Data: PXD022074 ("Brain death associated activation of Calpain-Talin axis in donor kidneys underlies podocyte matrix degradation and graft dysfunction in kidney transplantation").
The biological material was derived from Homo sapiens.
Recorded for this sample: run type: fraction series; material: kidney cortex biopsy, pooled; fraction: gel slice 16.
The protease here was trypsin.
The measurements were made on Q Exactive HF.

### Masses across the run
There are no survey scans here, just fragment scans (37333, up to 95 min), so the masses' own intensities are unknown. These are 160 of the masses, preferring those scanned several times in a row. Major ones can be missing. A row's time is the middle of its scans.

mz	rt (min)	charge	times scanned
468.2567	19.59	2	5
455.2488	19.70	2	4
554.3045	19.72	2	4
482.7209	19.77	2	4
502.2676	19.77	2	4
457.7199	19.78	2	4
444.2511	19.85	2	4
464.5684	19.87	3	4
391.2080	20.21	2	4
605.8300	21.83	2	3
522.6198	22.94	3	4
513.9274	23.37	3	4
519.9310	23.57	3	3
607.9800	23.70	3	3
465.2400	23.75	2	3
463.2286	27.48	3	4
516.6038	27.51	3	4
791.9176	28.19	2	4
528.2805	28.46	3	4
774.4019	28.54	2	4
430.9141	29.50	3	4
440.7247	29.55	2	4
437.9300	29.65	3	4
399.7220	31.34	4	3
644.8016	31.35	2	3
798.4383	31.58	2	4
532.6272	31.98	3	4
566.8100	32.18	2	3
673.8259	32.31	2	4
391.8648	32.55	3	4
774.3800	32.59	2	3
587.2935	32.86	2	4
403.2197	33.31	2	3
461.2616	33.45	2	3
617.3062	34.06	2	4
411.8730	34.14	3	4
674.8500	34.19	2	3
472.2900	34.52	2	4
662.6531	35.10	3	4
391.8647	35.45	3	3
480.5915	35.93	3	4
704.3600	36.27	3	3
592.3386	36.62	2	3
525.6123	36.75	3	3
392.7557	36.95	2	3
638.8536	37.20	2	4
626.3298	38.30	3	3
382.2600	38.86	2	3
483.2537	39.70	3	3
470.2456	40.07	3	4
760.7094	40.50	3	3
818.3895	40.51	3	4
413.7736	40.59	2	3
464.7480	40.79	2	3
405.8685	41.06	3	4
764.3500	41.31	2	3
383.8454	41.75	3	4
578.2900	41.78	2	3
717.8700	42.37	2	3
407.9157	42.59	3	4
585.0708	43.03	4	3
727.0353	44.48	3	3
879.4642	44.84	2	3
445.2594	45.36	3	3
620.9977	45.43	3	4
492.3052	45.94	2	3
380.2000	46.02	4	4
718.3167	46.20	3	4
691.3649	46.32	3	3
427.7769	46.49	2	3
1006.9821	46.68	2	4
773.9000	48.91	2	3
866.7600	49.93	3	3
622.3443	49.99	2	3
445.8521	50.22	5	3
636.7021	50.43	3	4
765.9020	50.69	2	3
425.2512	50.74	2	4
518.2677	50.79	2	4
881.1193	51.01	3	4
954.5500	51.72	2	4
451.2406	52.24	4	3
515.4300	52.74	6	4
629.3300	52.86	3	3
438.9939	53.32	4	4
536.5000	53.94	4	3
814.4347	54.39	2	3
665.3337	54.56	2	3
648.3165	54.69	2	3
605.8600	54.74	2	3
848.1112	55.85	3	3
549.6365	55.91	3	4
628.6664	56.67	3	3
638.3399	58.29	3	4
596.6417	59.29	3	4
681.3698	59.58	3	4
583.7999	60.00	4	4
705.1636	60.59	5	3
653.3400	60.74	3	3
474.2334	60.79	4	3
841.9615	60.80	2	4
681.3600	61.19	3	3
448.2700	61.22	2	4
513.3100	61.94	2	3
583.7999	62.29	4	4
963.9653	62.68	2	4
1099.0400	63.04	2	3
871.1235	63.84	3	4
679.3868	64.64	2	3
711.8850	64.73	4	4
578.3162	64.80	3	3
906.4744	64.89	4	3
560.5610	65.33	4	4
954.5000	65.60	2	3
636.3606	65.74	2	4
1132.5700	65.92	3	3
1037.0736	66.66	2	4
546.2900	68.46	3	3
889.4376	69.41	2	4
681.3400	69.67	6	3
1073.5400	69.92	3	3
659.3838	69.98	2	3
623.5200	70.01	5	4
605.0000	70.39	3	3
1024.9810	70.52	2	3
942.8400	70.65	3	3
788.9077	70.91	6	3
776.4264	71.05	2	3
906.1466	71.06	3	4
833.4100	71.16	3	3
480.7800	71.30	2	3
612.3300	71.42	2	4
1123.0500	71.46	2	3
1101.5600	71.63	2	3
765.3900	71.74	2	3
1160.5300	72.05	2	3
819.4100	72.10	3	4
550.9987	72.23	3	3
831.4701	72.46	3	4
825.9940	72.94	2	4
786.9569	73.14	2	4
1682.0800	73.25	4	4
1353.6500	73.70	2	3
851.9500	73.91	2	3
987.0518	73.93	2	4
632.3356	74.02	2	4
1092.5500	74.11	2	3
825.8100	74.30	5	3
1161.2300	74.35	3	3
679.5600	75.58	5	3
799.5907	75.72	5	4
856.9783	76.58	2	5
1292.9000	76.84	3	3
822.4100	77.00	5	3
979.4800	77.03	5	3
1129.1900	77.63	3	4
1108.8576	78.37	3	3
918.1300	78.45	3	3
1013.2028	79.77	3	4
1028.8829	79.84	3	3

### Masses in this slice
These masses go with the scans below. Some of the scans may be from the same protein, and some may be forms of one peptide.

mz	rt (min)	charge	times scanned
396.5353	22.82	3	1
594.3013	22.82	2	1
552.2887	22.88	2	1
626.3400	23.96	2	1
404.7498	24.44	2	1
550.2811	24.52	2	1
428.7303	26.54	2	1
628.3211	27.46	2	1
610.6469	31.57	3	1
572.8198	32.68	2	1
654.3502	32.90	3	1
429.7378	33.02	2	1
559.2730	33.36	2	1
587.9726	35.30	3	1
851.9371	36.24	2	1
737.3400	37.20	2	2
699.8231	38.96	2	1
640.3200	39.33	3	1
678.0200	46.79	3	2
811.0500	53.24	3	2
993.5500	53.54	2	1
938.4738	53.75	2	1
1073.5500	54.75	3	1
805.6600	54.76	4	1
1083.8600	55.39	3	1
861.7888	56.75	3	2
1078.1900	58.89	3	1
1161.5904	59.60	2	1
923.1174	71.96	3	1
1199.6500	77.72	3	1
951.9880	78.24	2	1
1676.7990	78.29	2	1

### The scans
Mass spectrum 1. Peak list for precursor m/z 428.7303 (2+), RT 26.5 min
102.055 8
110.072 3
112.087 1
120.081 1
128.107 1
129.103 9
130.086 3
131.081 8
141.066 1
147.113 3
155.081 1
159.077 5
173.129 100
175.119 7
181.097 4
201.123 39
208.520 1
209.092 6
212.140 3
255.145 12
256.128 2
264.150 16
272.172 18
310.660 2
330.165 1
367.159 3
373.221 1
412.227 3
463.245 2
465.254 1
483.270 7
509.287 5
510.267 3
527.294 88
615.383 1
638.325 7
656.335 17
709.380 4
Matched peaks: 175.119 is y1 +R | 272.172 is y2 +P | 373.221 is y3 +T | 527.294 is y5 +PG | 264.150 is y5^2 | 656.335 is y6 +E | 201.123 is b2 +SL | 330.165 is b3 +E | 255.145 is y2-NH3 | 412.227 is y4-H2O | 509.287 is y5-H2O | 510.267 is y5-NH3 | 638.325 is y6-H2O | 173.129 is a2 | 131.081 is internal GT-CO | 141.066 is internal GT-H2O | 155.081 is internal PG | 159.077 is internal GT | 256.128 is internal PGT | 102.055 is Imm-E | 112.087 is Imm-R-NH3
Peptide candidates: {"SLEPGTPR": "99%"}
Source protein: Galactokinase (GALK1, P51570)

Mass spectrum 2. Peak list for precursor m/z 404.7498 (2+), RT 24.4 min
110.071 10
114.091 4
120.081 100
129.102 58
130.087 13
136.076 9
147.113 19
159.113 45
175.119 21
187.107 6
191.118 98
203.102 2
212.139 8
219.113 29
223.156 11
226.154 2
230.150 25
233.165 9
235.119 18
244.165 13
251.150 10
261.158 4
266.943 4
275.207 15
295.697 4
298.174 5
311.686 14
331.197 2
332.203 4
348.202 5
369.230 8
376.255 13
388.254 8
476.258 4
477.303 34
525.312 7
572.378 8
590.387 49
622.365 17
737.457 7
Matched peaks: 147.113 is y1 +K | 275.207 is y2 +K | 376.255 is y3 +T | 477.303 is y4 +T | 590.387 is y5 +L | 295.697 is y5^2 | 737.457 is y6 +F | 369.230 is y6^2 | 219.113 is b2 +AF | 129.102 is y1-H2O | 130.087 is y1-NH3 | 230.150 is y4-H2O^2 | 572.378 is y5-H2O | 191.118 is a2 | 203.102 is internal TT | 233.165 is internal FL-CO | 261.158 is internal FL | 331.197 is internal TTK | 120.081 is Imm-F
Peptide candidates: {"AFLTTKK": "99%"}
Source protein: Asporin (ASPN, Q9BXN1)

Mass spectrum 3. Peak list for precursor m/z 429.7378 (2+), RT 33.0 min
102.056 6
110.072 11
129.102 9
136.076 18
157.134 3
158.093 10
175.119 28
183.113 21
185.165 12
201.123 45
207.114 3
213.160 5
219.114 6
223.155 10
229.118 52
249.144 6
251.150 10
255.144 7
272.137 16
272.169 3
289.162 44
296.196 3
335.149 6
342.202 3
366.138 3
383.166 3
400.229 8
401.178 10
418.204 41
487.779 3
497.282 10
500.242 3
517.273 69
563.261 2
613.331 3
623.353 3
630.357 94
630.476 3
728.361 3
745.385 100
Matched peaks: 175.119 is y1 +R | 289.162 is y2 +N | 418.204 is y3 +E | 517.273 is y4 +V | 630.357 is y5 +I | 745.385 is y6 +D | 229.118 is b2 +ID | 342.202 is b3 +I | 158.093 is y1-NH3 | 272.137 is y2-NH3 | 401.178 is y3-NH3 | 500.242 is y4-NH3 | 613.331 is y5-NH3 | 728.361 is y6-NH3 | 201.123 is a2 | 185.165 is internal IV-CO | 213.160 is internal IV | 102.056 is Imm-E
Peptide candidates: {"IDIVENR": "99%"}
Source protein: Argininosuccinate synthase (ASS1, P00966)

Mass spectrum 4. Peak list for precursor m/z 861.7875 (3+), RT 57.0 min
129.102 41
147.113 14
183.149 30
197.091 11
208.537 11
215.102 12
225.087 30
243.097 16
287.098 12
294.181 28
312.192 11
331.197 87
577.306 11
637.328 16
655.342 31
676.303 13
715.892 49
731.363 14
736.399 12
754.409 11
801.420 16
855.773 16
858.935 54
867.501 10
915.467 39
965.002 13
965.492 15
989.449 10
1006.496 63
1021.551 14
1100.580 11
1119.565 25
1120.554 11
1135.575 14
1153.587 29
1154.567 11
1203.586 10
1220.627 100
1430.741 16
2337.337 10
Matched peaks: no assignments
Peptide candidates: not identified

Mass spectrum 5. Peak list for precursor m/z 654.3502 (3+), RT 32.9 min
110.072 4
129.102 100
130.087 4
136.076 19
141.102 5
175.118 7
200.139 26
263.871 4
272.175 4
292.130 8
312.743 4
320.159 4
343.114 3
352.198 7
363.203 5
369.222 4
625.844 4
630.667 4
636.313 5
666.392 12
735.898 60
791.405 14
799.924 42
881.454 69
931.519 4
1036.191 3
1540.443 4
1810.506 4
Matched peaks: 175.118 is y1 +R | 272.175 is y2 +P | 369.222 is y3 +P | 666.392 is y6 +PVT | 625.844 is y12^2 | 735.898 is y14^2 +YG | 799.924 is y15^2 +Q | 630.667 is y17^3 +KY | 200.139 is b2 +AK | 363.203 is b3 +Y | 881.454 is b8 | 352.198 is y3-NH3 | 791.405 is y15-NH3^2 | 636.313 is b5-H2O | 292.130 is internal YQ | 136.076 is Imm-Y
Peptide candidates: {"AKYQYGGLNSGRPVTPPR": "99%"}
Source protein: Serine/threonine-protein phosphatase PP1-beta catalytic subunit (PPP1CB, P62140)

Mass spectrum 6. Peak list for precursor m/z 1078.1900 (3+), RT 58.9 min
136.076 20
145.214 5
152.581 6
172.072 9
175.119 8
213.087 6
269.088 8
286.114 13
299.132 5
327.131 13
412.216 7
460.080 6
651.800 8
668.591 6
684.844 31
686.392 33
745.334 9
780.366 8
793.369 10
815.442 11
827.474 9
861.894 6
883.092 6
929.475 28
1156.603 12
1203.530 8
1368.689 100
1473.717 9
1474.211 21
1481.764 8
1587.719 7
Matched peaks: 175.119 is y1 +R | 686.392 is y6 | 815.442 is y7 +E | 929.475 is y8 +N | 1156.603 is y10 +NI | 1368.689 is y12 +PD | 684.844 is y12^2 | 1481.764 is y13 +L | 1473.717 is y25^2 | 172.072 is b2 +NG | 286.114 is b3 +N | 1587.719 is b14 | 269.088 is b3-NH3 | 213.087 is internal PD | 327.131 is internal PDN | 136.076 is Imm-Y | 1474.211 is y25^2 iso1
Peptide candidates: {"NGNPVAENFRMEEVYLPDNINEGQVQVR selected as M+1": "85%", "none of these": "15%"}
Source protein: Prostaglandin reductase 2 (PTGR2, Q8N8N7)

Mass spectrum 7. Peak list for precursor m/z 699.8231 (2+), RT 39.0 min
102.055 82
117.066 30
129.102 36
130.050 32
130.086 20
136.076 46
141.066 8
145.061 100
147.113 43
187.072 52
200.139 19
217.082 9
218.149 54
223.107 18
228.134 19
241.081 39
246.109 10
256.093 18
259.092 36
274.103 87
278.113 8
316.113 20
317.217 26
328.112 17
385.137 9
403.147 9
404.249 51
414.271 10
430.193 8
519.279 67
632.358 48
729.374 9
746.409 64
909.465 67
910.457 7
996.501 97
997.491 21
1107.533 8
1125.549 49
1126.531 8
Matched peaks: 147.113 is y1 +K | 218.149 is y2 +A | 317.217 is y3 +V | 404.249 is y4 +S | 519.279 is y5 +D | 632.358 is y6 +L | 746.409 is y7 +N | 909.465 is y8 +Y | 996.501 is y9 +S | 1125.549 is y10 +E | 145.061 is b2 +SG | 274.103 is b3 +E | 403.147 is b4 +E | 129.102 is y1-H2O | 130.086 is y1-NH3 | 200.139 is y2-H2O | 729.374 is y7-NH3 | 1107.533 is y10-H2O | 256.093 is b3-H2O | 385.137 is b4-H2O | 117.066 is a2 | 246.109 is a3 | 187.072 is internal GE | 217.082 is internal ES | 228.134 is internal NL | 241.081 is internal EE-H2O | 259.092 is internal EE | 278.113 is internal YN | 316.113 is internal GEE | 430.193 is internal NLDS | 102.055 is Imm-E | 136.076 is Imm-Y
Peptide candidates: {"SGEESYNLDSVAK": "99%"}
Source protein: N-acyl-aromatic-L-amino acid amidohydrolase (carboxylate-forming) (ACY3, Q96HD9)

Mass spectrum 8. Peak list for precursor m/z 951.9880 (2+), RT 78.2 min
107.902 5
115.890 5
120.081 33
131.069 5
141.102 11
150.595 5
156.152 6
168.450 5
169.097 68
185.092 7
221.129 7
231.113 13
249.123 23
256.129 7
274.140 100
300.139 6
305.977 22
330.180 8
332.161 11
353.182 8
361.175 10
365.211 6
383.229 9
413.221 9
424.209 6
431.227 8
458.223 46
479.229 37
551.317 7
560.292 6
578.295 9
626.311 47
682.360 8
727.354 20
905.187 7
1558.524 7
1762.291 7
Matched peaks: 274.140 is y3 +PAS | 361.175 is y4 +S | 458.223 is y5 +P | 626.311 is y7 +PA | 727.354 is y8 +T | 249.123 is b2 +FT | 256.129 is y3-H2O | 231.113 is b2-H2O | 479.229 is b4-H2O | 578.295 is b5-H2O | 221.129 is a2 | 141.102 is internal PA-CO | 169.097 is internal PA | 185.092 is internal PS | 300.139 is internal PAM | 353.182 is internal PAPS | 383.229 is internal PALT | 413.221 is internal MPAL | 551.317 is internal PALTPA | 120.081 is Imm-F
Peptide candidates: {"FTFTVPAMPALTPAPSPAS": "90%"}
Source protein: N-acyl-aromatic-L-amino acid amidohydrolase (carboxylate-forming) (ACY3, Q96HD9)

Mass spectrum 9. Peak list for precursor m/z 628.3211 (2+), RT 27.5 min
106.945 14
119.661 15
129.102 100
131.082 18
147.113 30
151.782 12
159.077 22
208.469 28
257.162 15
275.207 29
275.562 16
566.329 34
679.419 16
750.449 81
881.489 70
Matched peaks: 147.113 is y1 +K | 275.207 is y2 +K | 566.329 is y4 +YQ | 679.419 is y5 +L | 750.449 is y6 +A | 881.489 is y7 +M | 159.077 is b2 +AS | 129.102 is y1-H2O | 131.082 is a2 | 257.162 is internal QK
Peptide candidates: {"ASSEMALYQKK": "99%"}
Source protein: Mitochondrial inner membrane protein OXA1L (OXA1L, Q15070)

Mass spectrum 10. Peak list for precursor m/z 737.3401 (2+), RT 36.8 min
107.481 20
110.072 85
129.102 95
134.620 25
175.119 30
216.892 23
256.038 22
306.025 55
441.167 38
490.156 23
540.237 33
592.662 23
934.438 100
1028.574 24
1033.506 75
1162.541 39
Matched peaks: 175.119 is y1 +R | 934.438 is y7 | 1033.506 is y8 +V | 1162.541 is y9 +E | 441.167 is b4 | 540.237 is b5 +V | 110.072 is Imm-H
Peptide candidates: {"SSHEVFAMHLC[+57.0215]R": "90%"}
Source protein: N-acyl-aromatic-L-amino acid amidohydrolase (carboxylate-forming) (ACY3, Q96HD9)

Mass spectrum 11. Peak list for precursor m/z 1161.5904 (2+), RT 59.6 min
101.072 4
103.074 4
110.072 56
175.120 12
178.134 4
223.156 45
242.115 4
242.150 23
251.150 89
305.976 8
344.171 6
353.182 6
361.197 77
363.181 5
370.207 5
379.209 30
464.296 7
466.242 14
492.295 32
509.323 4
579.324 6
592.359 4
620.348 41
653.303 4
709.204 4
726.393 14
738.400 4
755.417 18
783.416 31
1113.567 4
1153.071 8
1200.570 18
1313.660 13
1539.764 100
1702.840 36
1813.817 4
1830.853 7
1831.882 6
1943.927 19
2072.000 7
Matched peaks: 175.120 is y1 +R | 466.242 is y3 +YQ | 579.324 is y4 +L | 726.393 is y5 +F | 1113.567 is y8 +C[+57.0215]QV | 1200.570 is y9 +S | 1313.660 is y10 +L | 1539.764 is y12 +PE | 1702.840 is y13 +Y | 1830.853 is y14 +Q | 2072.000 is y16 +QL | 251.150 is b2 +HL | 379.209 is b3 +Q | 492.295 is b4 +L | 620.348 is b5 +Q | 783.416 is b6 +Y | 361.197 is b3-H2O | 223.156 is a2 | 464.296 is a4 | 592.359 is a5 | 755.417 is a6 | 1153.071 is parent-NH3^2 | 242.150 is internal LQ | 370.207 is internal QLQ | 101.072 is Imm-Q | 110.072 is Imm-H
Peptide candidates: {"HLQLQYPELSC[+57.0215]QVFLYQR": "99%"}
Source protein: N-acyl-aromatic-L-amino acid amidohydrolase (carboxylate-forming) (ACY3, Q96HD9)

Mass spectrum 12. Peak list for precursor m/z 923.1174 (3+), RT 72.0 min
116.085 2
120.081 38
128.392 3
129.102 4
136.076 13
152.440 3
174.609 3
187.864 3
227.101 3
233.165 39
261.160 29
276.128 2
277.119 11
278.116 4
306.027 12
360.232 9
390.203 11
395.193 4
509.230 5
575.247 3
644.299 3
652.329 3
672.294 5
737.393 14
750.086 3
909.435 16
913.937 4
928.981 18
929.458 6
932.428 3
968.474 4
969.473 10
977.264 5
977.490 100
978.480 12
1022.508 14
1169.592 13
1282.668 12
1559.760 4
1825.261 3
Matched peaks: 360.232 is y3 +RGK | 737.393 is y6 +YVD | 909.435 is y8 +GD | 1022.508 is y9 +L | 1169.592 is y10 +F | 1282.668 is y11 +L | 1559.760 is y13 +NY | 977.490 is y17^2 | 261.160 is b2 +LF | 390.203 is b3 +E | 129.102 is y1-H2O | 968.474 is y17-H2O^2 | 233.165 is a2 | 227.101 is internal PE | 277.119 is internal FE | 395.193 is internal PPEA | 509.230 is internal PPEAN | 575.247 is internal PEANY | 672.294 is internal PPEANY | 120.081 is Imm-F | 136.076 is Imm-Y
Peptide candidates: {"LFEYGGFPPEANYLFLGDYVDRGK": "90%"}
Source protein: Serine/threonine-protein phosphatase PP1-beta catalytic subunit (PPP1CB, P62140)

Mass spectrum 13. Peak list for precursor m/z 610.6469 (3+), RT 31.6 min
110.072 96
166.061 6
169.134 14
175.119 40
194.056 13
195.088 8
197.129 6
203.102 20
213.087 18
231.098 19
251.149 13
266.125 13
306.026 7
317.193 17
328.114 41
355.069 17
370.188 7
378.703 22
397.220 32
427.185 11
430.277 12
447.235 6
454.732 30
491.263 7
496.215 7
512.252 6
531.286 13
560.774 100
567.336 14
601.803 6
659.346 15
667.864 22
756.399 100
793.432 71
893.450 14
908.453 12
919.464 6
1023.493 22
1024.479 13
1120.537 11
Matched peaks: 175.119 is y1 +R | 531.286 is y4 +LQD | 659.346 is y5 +Q | 756.399 is y6 +P | 378.703 is y6^2 | 893.450 is y7 +H | 447.235 is y7^2 | 667.864 is y12^2 | 231.098 is b2 +TE | 496.215 is b5 +AGH | 370.188 is y6-NH3^2 | 213.087 is b2-H2O | 919.464 is b10-H2O | 203.102 is a2 | 195.088 is internal GH | 251.149 is internal HL | 266.125 is internal AGH | 110.072 is Imm-H
Peptide candidates: {"TEAGHLAGTVHPQLQDR": "90%"}
Source protein: N-acyl-aromatic-L-amino acid amidohydrolase (carboxylate-forming) (ACY3, Q96HD9)

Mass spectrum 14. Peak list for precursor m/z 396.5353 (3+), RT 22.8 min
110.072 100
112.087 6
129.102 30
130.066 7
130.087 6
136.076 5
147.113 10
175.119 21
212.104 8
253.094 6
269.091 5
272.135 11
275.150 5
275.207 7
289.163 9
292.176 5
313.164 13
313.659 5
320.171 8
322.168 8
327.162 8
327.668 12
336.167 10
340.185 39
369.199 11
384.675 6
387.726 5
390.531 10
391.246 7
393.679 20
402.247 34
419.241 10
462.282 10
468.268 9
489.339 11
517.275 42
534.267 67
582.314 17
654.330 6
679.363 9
Matched peaks: 175.119 is y1 +R | 289.163 is y2 +N | 402.247 is y3 +L | 517.275 is y4 +D | 654.330 is y5 +H | 327.668 is y5^2 | 320.171 is b2 +RY | 419.241 is b3 +V | 534.267 is b4 +D | 336.167 is b5^2 +H | 393.679 is b6^2 +D | 272.135 is y2-NH3 | 327.162 is b5-H2O^2 | 384.675 is b6-H2O^2 | 292.176 is a2 | 391.246 is a3 | 390.531 is parent-H2O^3 | 253.094 is internal DH | 110.072 is Imm-H | 112.087 is Imm-R-NH3 | 136.076 is Imm-Y
Peptide candidates: {"RYVDHDLNR": "99%"}
Source protein: N-acyl-aromatic-L-amino acid amidohydrolase (carboxylate-forming) (ACY3, Q96HD9)

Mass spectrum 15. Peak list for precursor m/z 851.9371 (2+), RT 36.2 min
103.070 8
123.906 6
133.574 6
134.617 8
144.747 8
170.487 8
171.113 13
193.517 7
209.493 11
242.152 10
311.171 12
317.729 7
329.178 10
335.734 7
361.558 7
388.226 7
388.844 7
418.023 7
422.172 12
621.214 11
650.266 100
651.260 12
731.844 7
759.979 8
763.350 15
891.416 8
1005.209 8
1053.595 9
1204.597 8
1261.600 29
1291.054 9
Matched peaks: 422.172 is y3 +C[+57.0215]DK | 650.266 is y5 +PM | 763.350 is y6 +L | 1204.597 is y10 | 1261.600 is y11 +G | 171.113 is b2 +VA | 242.152 is b3 +A | 329.178 is b4 +S | 1053.595 is b11 | 311.171 is b4-H2O
Peptide candidates: {"VAASIGNAQKLPMC[+57.0215]DK": "99%"}
Source protein: PDZ and LIM domain protein 1 (PDLIM1, O00151)

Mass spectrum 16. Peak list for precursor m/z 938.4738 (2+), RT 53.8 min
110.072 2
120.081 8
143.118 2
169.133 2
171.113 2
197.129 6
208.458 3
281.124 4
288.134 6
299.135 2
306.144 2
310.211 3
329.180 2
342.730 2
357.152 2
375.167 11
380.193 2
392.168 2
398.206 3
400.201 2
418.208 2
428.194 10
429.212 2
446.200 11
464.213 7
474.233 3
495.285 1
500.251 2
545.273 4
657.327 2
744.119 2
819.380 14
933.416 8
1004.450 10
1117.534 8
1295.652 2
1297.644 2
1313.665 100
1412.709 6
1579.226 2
Matched peaks: 392.168 is y3 +GC[+57.0215]R | 819.380 is y8 | 933.416 is y9 +N | 1004.450 is y10 +A | 1117.534 is y11 +L | 1313.665 is y13 +PV | 657.327 is y13^2 | 1412.709 is y14 +V | 306.144 is b3 +ASF | 464.213 is b5 +SA | 1295.652 is y13-H2O | 288.134 is b3-H2O | 375.167 is b4-H2O | 446.200 is b5-H2O | 545.273 is b6-H2O | 143.118 is internal AV-CO | 169.133 is internal VP-CO | 171.113 is internal AV | 197.129 is internal VP | 310.211 is internal PVL | 120.081 is Imm-F
Peptide candidates: {"ASFSAVPVLANPAATSGC[+57.0215]R": "90%"}
Source protein: N-acyl-aromatic-L-amino acid amidohydrolase (carboxylate-forming) (ACY3, Q96HD9)

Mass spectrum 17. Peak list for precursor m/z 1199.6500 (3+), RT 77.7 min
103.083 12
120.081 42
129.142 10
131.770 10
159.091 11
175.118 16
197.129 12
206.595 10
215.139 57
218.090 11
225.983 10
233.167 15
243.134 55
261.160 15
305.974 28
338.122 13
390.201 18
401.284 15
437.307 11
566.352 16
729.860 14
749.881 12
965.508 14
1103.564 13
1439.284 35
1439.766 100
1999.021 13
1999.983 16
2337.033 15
Matched peaks: 175.118 is y1 +R | 401.284 is y3 +LL | 965.508 is y8 | 1999.021 is y17 | 1439.284 is y25^2 | 243.134 is b2 +EI | 390.201 is b3 +F | 215.139 is a2 | 261.160 is internal IF | 566.352 is internal PILLE | 120.081 is Imm-F
Peptide candidates: {"EIFLSQPILLELEAPLKIC[+57.0215]GDIHGQYTDLLR selected as M+2": "55%", "none of these": "45%"}
Source protein: Serine/threonine-protein phosphatase PP1-beta catalytic subunit (PPP1CB, P62140), if the peptide is right

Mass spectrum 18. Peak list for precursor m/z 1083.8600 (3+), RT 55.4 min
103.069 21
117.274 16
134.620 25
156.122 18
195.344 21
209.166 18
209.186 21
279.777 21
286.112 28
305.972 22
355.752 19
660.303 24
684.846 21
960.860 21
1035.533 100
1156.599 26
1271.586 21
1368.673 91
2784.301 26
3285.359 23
Matched peaks: 1156.599 is y10 | 1368.673 is y12 +PD | 684.846 is y12^2 | 286.112 is b3 +NGN
Peptide candidates: {"NGNPVAENFRM[+15.9949]EEVYLPDNINEGQVQVR selected as M+2": "55%", "none of these": "45%"}
Source protein: Prostaglandin reductase 2 (PTGR2, Q8N8N7), if the peptide is right

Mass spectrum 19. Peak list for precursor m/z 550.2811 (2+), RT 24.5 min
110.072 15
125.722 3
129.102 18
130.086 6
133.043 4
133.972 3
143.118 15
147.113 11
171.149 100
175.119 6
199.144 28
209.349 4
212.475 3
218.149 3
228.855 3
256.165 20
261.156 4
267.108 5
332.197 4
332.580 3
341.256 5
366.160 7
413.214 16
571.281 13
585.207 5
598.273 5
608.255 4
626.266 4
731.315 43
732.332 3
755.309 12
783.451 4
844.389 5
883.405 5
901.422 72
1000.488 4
Matched peaks: 147.113 is y1 +K | 413.214 is y3 +HE | 571.281 is y5 +GT | 731.315 is y6 +C[+57.0215] | 366.160 is y6^2 | 844.389 is y7 +I | 901.422 is y8 +G | 1000.488 is y9 +V | 199.144 is b2 +VV | 256.165 is b3 +G | 129.102 is y1-H2O | 130.086 is y1-NH3 | 883.405 is y8-H2O | 171.149 is a2 | 267.108 is internal HE | 110.072 is Imm-H | 133.043 is Imm-C(cam)
Peptide candidates: {"VVGIC[+57.0215]GTHEK": "99%"}
Source protein: Prostaglandin reductase 2 (PTGR2, Q8N8N7)

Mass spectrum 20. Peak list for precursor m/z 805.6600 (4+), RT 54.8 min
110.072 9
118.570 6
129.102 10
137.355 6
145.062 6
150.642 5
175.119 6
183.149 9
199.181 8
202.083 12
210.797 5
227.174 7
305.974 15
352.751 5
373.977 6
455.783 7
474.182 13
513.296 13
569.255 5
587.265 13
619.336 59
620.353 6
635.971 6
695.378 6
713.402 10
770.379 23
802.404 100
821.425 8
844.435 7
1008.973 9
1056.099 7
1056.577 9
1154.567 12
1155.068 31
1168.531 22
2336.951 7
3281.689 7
Matched peaks: 175.119 is y1 +R | 455.783 is y8^2 | 513.296 is y9^2 +D | 619.336 is y11^2 +PD | 1154.567 is y21^2 | 802.404 is y22^3 +P | 145.062 is b2 +SG | 474.182 is b5 +EEA | 587.265 is b6 +L | 569.255 is b6-H2O | 199.181 is internal LI-CO | 227.174 is internal LI | 1155.068 is y21^2 iso1
Peptide candidates: {"SGEEALIIPPDAVAVDC[+57.0215]KDPDDVVPVGQRR selected as M+2": "90%"}
Source protein: Integral membrane protein 2B (ITM2B, Q9Y287)

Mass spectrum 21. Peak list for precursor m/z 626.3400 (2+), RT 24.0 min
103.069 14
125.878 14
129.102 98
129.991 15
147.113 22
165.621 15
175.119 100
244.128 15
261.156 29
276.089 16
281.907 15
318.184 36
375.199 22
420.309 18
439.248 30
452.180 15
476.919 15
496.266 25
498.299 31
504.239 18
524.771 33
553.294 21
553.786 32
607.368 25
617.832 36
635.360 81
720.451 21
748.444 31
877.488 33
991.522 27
Matched peaks: 147.113 is y1 +K | 261.156 is y2 +N | 375.199 is y3 +N | 504.239 is y4 +E | 498.299 is b4 | 635.360 is b5 +H | 318.184 is b5^2 | 748.444 is b6 +L | 877.488 is b7 +E | 439.248 is b7^2 | 991.522 is b8 +N | 496.266 is b8^2 | 553.294 is b9^2 +N | 129.102 is y1-H2O | 244.128 is y2-NH3 | 607.368 is a5 | 720.451 is a6 | 617.832 is parent-NH3^2
Peptide candidates: {"VREIHLENNK": "90%"}
Source protein: Asporin (ASPN, Q9BXN1)

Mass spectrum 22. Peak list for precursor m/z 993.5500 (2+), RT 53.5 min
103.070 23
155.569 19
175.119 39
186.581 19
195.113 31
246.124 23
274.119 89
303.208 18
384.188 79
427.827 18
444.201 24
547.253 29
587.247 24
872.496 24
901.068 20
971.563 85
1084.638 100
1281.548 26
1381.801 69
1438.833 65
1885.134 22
Matched peaks: no assignments
Peptide candidates: no reliable match

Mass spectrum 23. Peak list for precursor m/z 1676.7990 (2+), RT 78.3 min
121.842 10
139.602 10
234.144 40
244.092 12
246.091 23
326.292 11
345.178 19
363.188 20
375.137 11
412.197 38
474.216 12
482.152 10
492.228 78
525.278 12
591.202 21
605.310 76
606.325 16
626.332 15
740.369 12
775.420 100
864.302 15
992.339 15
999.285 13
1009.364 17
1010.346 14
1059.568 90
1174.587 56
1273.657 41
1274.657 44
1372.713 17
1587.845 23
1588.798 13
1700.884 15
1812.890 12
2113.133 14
Matched peaks: 234.144 is y2 +SK | 363.188 is y3 +E | 492.228 is y4 +E | 605.310 is y5 +I | 775.420 is y7 +GI | 1059.568 is y11 | 1174.587 is y12 +D | 1273.657 is y13 +V | 1372.713 is y14 +V | 1587.845 is y16 +SQ | 1700.884 is y17 +L | 246.091 is b2 +MN | 375.137 is b3 +E | 591.202 is b5 +DT | 864.302 is b8 +GTD | 345.178 is y3-H2O | 474.216 is y4-H2O | 1009.364 is b9-H2O | 1010.346 is b9-NH3 | 244.092 is internal NE | 412.197 is internal PWQ | 525.278 is internal PWQL | 740.369 is internal PWQLSQ | 1274.657 is y13 iso1
Peptide candidates: {"MNEDTGTDYITPWQLSQVVDGGGIGIIEESK": "99%"}
Source protein: Prostaglandin reductase 2 (PTGR2, Q8N8N7)

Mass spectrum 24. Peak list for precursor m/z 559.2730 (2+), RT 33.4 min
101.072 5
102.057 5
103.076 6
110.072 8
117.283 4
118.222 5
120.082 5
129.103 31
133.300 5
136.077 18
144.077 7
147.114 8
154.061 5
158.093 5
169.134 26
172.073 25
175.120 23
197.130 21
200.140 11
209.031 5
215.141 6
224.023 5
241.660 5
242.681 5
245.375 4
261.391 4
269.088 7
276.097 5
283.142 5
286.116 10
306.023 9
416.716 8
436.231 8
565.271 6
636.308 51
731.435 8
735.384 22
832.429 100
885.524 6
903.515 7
Matched peaks: 175.120 is y1 +R | 436.231 is y3 +NF | 565.271 is y4 +E | 636.308 is y5 +A | 735.384 is y6 +V | 832.429 is y7 +P | 416.716 is y7^2 | 172.073 is b2 +NG | 286.116 is b3 +N | 158.093 is y1-NH3 | 154.061 is b2-H2O | 269.088 is b3-NH3 | 144.077 is a2 | 169.134 is internal PV-CO | 197.130 is internal PV | 102.057 is Imm-E | 120.082 is Imm-F
Peptide candidates: {"NGNPVAENFR": "99%"}
Source protein: Prostaglandin reductase 2 (PTGR2, Q8N8N7)

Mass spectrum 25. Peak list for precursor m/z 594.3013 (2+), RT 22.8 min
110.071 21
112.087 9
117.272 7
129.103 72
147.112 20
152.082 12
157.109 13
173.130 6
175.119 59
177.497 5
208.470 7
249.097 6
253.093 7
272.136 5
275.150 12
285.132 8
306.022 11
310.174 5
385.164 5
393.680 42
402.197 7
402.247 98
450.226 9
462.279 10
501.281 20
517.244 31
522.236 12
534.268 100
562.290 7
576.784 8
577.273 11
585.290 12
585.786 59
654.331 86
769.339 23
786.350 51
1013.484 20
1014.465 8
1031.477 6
The same neutral mass as scan 14, at another charge and at about the same time. Shared peaks include scan 14's b4, b6^2, y1, y3 and y5.
Matched peaks: 175.119 is y1 +R | 402.247 is y3 +LN | 654.331 is y5 +HD | 534.268 is b4 | 786.350 is b6 +HD | 393.680 is b6^2 | 450.226 is b7^2 +L | 1013.484 is b8 +N | 157.109 is y1-H2O | 272.136 is y2-NH3 | 1014.465 is y8-NH3 | 517.244 is b4-NH3 | 385.164 is b6-NH3^2 | 585.290 is parent-H2O^2 | 585.786 is parent-NH3^2 | 253.093 is internal DH | 110.071 is Imm-H | 112.087 is Imm-R-NH3
Peptide candidates: {"RYVDHDLNR": "99%"}
Source protein: N-acyl-aromatic-L-amino acid amidohydrolase (carboxylate-forming) (ACY3, Q96HD9)

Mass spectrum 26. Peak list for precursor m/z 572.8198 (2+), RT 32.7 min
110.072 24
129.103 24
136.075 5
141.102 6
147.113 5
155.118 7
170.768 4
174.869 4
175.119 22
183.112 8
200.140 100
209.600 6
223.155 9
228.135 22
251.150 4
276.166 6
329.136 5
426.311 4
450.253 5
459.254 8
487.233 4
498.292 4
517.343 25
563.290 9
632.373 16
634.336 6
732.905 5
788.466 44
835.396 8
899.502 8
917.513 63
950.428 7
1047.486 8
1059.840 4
Matched peaks: 175.119 is y1 +R | 276.166 is y2 +T | 517.343 is y4 +KL | 632.373 is y5 +D | 788.466 is y7 +GV | 917.513 is y8 +E | 459.254 is y8^2 | 228.135 is b2 +NI | 899.502 is y8-H2O | 450.253 is y8-H2O^2 | 200.140 is a2
Peptide candidates: {"NIEGVDKLTR": "99%"}
Source protein: Protein phosphatase 1 regulatory subunit 7 (PPP1R7, Q15435)

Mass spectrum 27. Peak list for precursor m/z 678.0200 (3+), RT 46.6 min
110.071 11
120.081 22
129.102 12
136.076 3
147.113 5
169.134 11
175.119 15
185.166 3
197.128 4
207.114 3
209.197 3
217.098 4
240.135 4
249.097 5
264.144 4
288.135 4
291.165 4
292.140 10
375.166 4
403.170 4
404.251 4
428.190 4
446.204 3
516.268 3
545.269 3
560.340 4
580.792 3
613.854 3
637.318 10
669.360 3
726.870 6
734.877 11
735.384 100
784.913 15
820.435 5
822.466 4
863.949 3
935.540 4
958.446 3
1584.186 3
Matched peaks: 175.119 is y1 +R | 545.269 is y10^2 | 580.792 is y11^2 +A | 637.318 is y12^2 +L | 735.384 is y14^2 +PV | 784.913 is y15^2 +V | 820.435 is y16^2 +A | 863.949 is y17^2 +S | 958.446 is y9-NH3 | 726.870 is y14-NH3^2 | 288.135 is b3-H2O | 375.166 is b4-H2O | 446.204 is b5-H2O | 169.134 is internal VP-CO | 197.128 is internal VP | 240.135 is internal PAA | 120.081 is Imm-F
Peptide candidates: {"ASFSAVPVLANPAATSGC[+57.0215]RR": "90%"}
Source protein: N-acyl-aromatic-L-amino acid amidohydrolase (carboxylate-forming) (ACY3, Q96HD9)

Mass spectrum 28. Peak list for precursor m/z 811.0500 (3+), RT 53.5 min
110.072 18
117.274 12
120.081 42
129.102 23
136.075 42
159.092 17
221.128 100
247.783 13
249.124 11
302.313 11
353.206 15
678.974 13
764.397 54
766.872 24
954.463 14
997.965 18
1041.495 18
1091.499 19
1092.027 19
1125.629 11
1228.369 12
Matched peaks: 764.397 is y6 | 1091.499 is y9 +PDD | 766.872 is y13^2 | 954.463 is y16^2 +FLN[+0.9840] | 1041.495 is y18^2 +SS | 1092.027 is y19^2 +T | 249.124 is b2 +TF | 221.128 is a2 | 120.081 is Imm-F | 136.075 is Imm-Y
Peptide candidates: {"TFTSSFLN[+0.9840]SRPTPDDPYEVTR": "85%", "none of these": "15%"}
Source protein: N-acyl-aromatic-L-amino acid amidohydrolase (carboxylate-forming) (ACY3, Q96HD9)

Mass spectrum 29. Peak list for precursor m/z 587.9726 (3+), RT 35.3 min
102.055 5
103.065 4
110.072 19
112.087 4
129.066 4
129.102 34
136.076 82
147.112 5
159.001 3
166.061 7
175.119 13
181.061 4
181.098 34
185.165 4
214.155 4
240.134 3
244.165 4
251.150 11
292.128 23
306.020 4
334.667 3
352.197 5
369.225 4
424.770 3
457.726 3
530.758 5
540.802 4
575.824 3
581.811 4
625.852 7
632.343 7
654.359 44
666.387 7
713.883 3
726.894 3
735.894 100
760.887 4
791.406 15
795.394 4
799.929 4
Relative to scan 5, the neutral mass is about 199.13 Da lighter. The peaks in common include scan 5's y1, y3, y6, y12^2, y14^2 and y15^2.
Matched peaks: 175.119 is y1 +R | 369.225 is y3 +PP | 666.387 is y6 +PVT | 540.802 is y10^2 | 625.852 is y12^2 +GL | 654.359 is y13^2 +G | 735.894 is y14^2 +Y | 799.929 is y15^2 +Q | 292.128 is b2 +YQ | 352.197 is y3-NH3 | 726.894 is y14-H2O^2 | 791.406 is y15-NH3^2 | 112.087 is Imm-R-NH3 | 136.076 is Imm-Y
Peptide candidates: {"YQYGGLNSGRPVTPPR": "99%"}
Source protein: Serine/threonine-protein phosphatase PP1-beta catalytic subunit (PPP1CB, P62140)

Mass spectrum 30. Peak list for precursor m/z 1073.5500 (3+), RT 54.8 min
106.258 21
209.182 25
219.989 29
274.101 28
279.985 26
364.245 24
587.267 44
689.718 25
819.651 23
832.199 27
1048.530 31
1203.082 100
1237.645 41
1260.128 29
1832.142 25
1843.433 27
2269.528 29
Matched peaks: 1237.645 is y11 | 1048.530 is y19^2 | 1203.082 is y22^2 +PPD | 274.101 is b3 +SGE | 587.267 is b6 +EAL
Peptide candidates: {"SGEEALIIPPDAVAVDC[+57.0215]KDPDDVVPVGQRR selected as M+1": "60%", "none of these": "40%"}
Source protein: Integral membrane protein 2B (ITM2B, Q9Y287), if the peptide is right

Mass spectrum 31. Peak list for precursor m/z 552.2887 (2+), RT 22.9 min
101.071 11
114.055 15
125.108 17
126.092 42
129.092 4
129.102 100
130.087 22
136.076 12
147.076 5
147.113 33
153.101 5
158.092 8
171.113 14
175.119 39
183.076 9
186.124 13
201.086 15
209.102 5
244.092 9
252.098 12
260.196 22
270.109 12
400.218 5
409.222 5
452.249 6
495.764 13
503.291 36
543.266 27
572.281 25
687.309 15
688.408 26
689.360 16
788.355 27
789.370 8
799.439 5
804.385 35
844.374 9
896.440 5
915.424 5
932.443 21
Matched peaks: 147.113 is y1 +K | 260.196 is y2 +L | 688.408 is y6 | 452.249 is y8^2 +SQ | 495.764 is y9^2 +S | 114.055 is b1 +[+42.0106]-A | 201.086 is b2 +S | 844.374 is b8 | 129.102 is y1-H2O | 130.087 is y1-NH3 | 799.439 is y7-NH3 | 400.218 is y7-NH3^2 | 183.076 is b2-H2O | 270.109 is b3-H2O | 101.071 is Imm-Q
Peptide candidates: {"[+42.0106]-ASSQGKNELK": "99%"}
Source protein: PI-PLC X domain-containing protein 3 (PLCXD3, Q63HM9)
Looks chimeric with: EGKTDYYAR, charge 2, m/z 551.76; its peaks: 175.119 is y1 | 409.222 is y3 | 572.281 is y4 | 687.309 is y5 | 788.355 is y6

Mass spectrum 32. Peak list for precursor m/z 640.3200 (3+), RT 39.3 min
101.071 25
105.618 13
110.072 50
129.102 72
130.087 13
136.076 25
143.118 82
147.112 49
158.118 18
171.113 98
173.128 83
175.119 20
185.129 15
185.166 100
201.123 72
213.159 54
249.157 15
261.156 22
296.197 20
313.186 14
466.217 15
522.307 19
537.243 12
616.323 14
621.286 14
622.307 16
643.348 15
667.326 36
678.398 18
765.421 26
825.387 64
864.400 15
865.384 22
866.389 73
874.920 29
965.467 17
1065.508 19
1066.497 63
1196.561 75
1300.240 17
Matched peaks: 175.119 is y1 +R | 522.307 is y4 +YLA | 678.398 is y6 +GV | 765.421 is y7 +S | 1196.561 is y11 | 667.326 is y12^2 +H | 825.387 is y16^2 | 874.920 is y17^2 +V | 171.113 is b2 +VA | 621.286 is b13^2 | 864.400 is b18-NH3^2 | 143.118 is a2 | 110.072 is Imm-H | 136.076 is Imm-Y
Peptide candidates: {"VAVTGGTHGNEMSGVYLAR": "90%"}
Source protein: N-acyl-aromatic-L-amino acid amidohydrolase (carboxylate-forming) (ACY3, Q96HD9)

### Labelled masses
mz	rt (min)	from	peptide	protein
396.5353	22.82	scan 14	RYVDHDLNR	ACY3
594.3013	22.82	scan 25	RYVDHDLNR	ACY3
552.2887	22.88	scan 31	[+42.0106]-ASSQGKNELK	PLCXD3
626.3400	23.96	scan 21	VREIHLENNK	ASPN
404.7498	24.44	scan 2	AFLTTKK	ASPN
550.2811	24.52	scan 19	VVGIC[+57.0215]GTHEK	PTGR2
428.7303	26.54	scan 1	SLEPGTPR	GALK1
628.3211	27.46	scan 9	ASSEMALYQKK	OXA1L
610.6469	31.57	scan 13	TEAGHLAGTVHPQLQDR	ACY3
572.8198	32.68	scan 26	NIEGVDKLTR	PPP1R7
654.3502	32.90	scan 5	AKYQYGGLNSGRPVTPPR	PPP1CB
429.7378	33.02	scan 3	IDIVENR	ASS1
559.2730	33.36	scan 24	NGNPVAENFR	PTGR2
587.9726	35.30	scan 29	YQYGGLNSGRPVTPPR	PPP1CB
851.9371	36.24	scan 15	VAASIGNAQKLPMC[+57.0215]DK	PDLIM1
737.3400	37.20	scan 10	SSHEVFAMHLC[+57.0215]R	ACY3
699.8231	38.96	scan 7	SGEESYNLDSVAK	ACY3
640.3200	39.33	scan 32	VAVTGGTHGNEMSGVYLAR	ACY3
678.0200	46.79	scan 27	ASFSAVPVLANPAATSGC[+57.0215]RR	ACY3
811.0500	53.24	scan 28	TFTSSFLN[+0.9840]SRPTPDDPYEVTR	ACY3
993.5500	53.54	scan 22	unknown	-
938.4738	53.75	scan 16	ASFSAVPVLANPAATSGC[+57.0215]R	ACY3
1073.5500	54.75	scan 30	SGEEALIIPPDAVAVDC[+57.0215]KDPDDVVPVGQRR selected as M+1 (uncertain)	ITM2B, if the peptide is right
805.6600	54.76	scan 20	SGEEALIIPPDAVAVDC[+57.0215]KDPDDVVPVGQRR selected as M+2	ITM2B
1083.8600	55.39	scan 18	NGNPVAENFRM[+15.9949]EEVYLPDNINEGQVQVR selected as M+2 (uncertain)	PTGR2, if the peptide is right
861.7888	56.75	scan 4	unknown	-
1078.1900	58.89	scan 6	NGNPVAENFRMEEVYLPDNINEGQVQVR selected as M+1	PTGR2
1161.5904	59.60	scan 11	HLQLQYPELSC[+57.0215]QVFLYQR	ACY3
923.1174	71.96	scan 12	LFEYGGFPPEANYLFLGDYVDRGK	PPP1CB
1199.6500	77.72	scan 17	EIFLSQPILLELEAPLKIC[+57.0215]GDIHGQYTDLLR selected as M+2 (uncertain)	PPP1CB, if the peptide is right
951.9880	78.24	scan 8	FTFTVPAMPALTPAPSPAS	ACY3
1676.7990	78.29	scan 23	MNEDTGTDYITPWQLSQVVDGGGIGIIEESK	PTGR2

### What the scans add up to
- Scans 2 and 21: 2 peptides of Asporin (ASPN, Q9BXN1). These scans cover residues 145-151 and 291-300 of its 380 residues.
- Scans 5, 12 and 29: 3 peptides of Serine/threonine-protein phosphatase PP1-beta catalytic subunit (PPP1CB, P62140). These scans cover residues 74-97 and 302-319 of its 327 residues. Scan 17 may belong here too.
- Scans 6, 19, 23 and 24: 4 peptides of Prostaglandin reductase 2 (PTGR2, Q8N8N7). These scans cover residues 15-42, 56-86 and 183-192 of its 351 residues. Scan 18 may belong here too.
- Scans 7, 8, 10, 11, 13, 14, 16, 25, 27, 28 and 32: 10 peptides of N-acyl-aromatic-L-amino acid amidohydrolase (carboxylate-forming) (ACY3, Q96HD9). These scans cover residues 14-32, 44-92, 130-172, 234-250 and 301-319 of its 319 residues.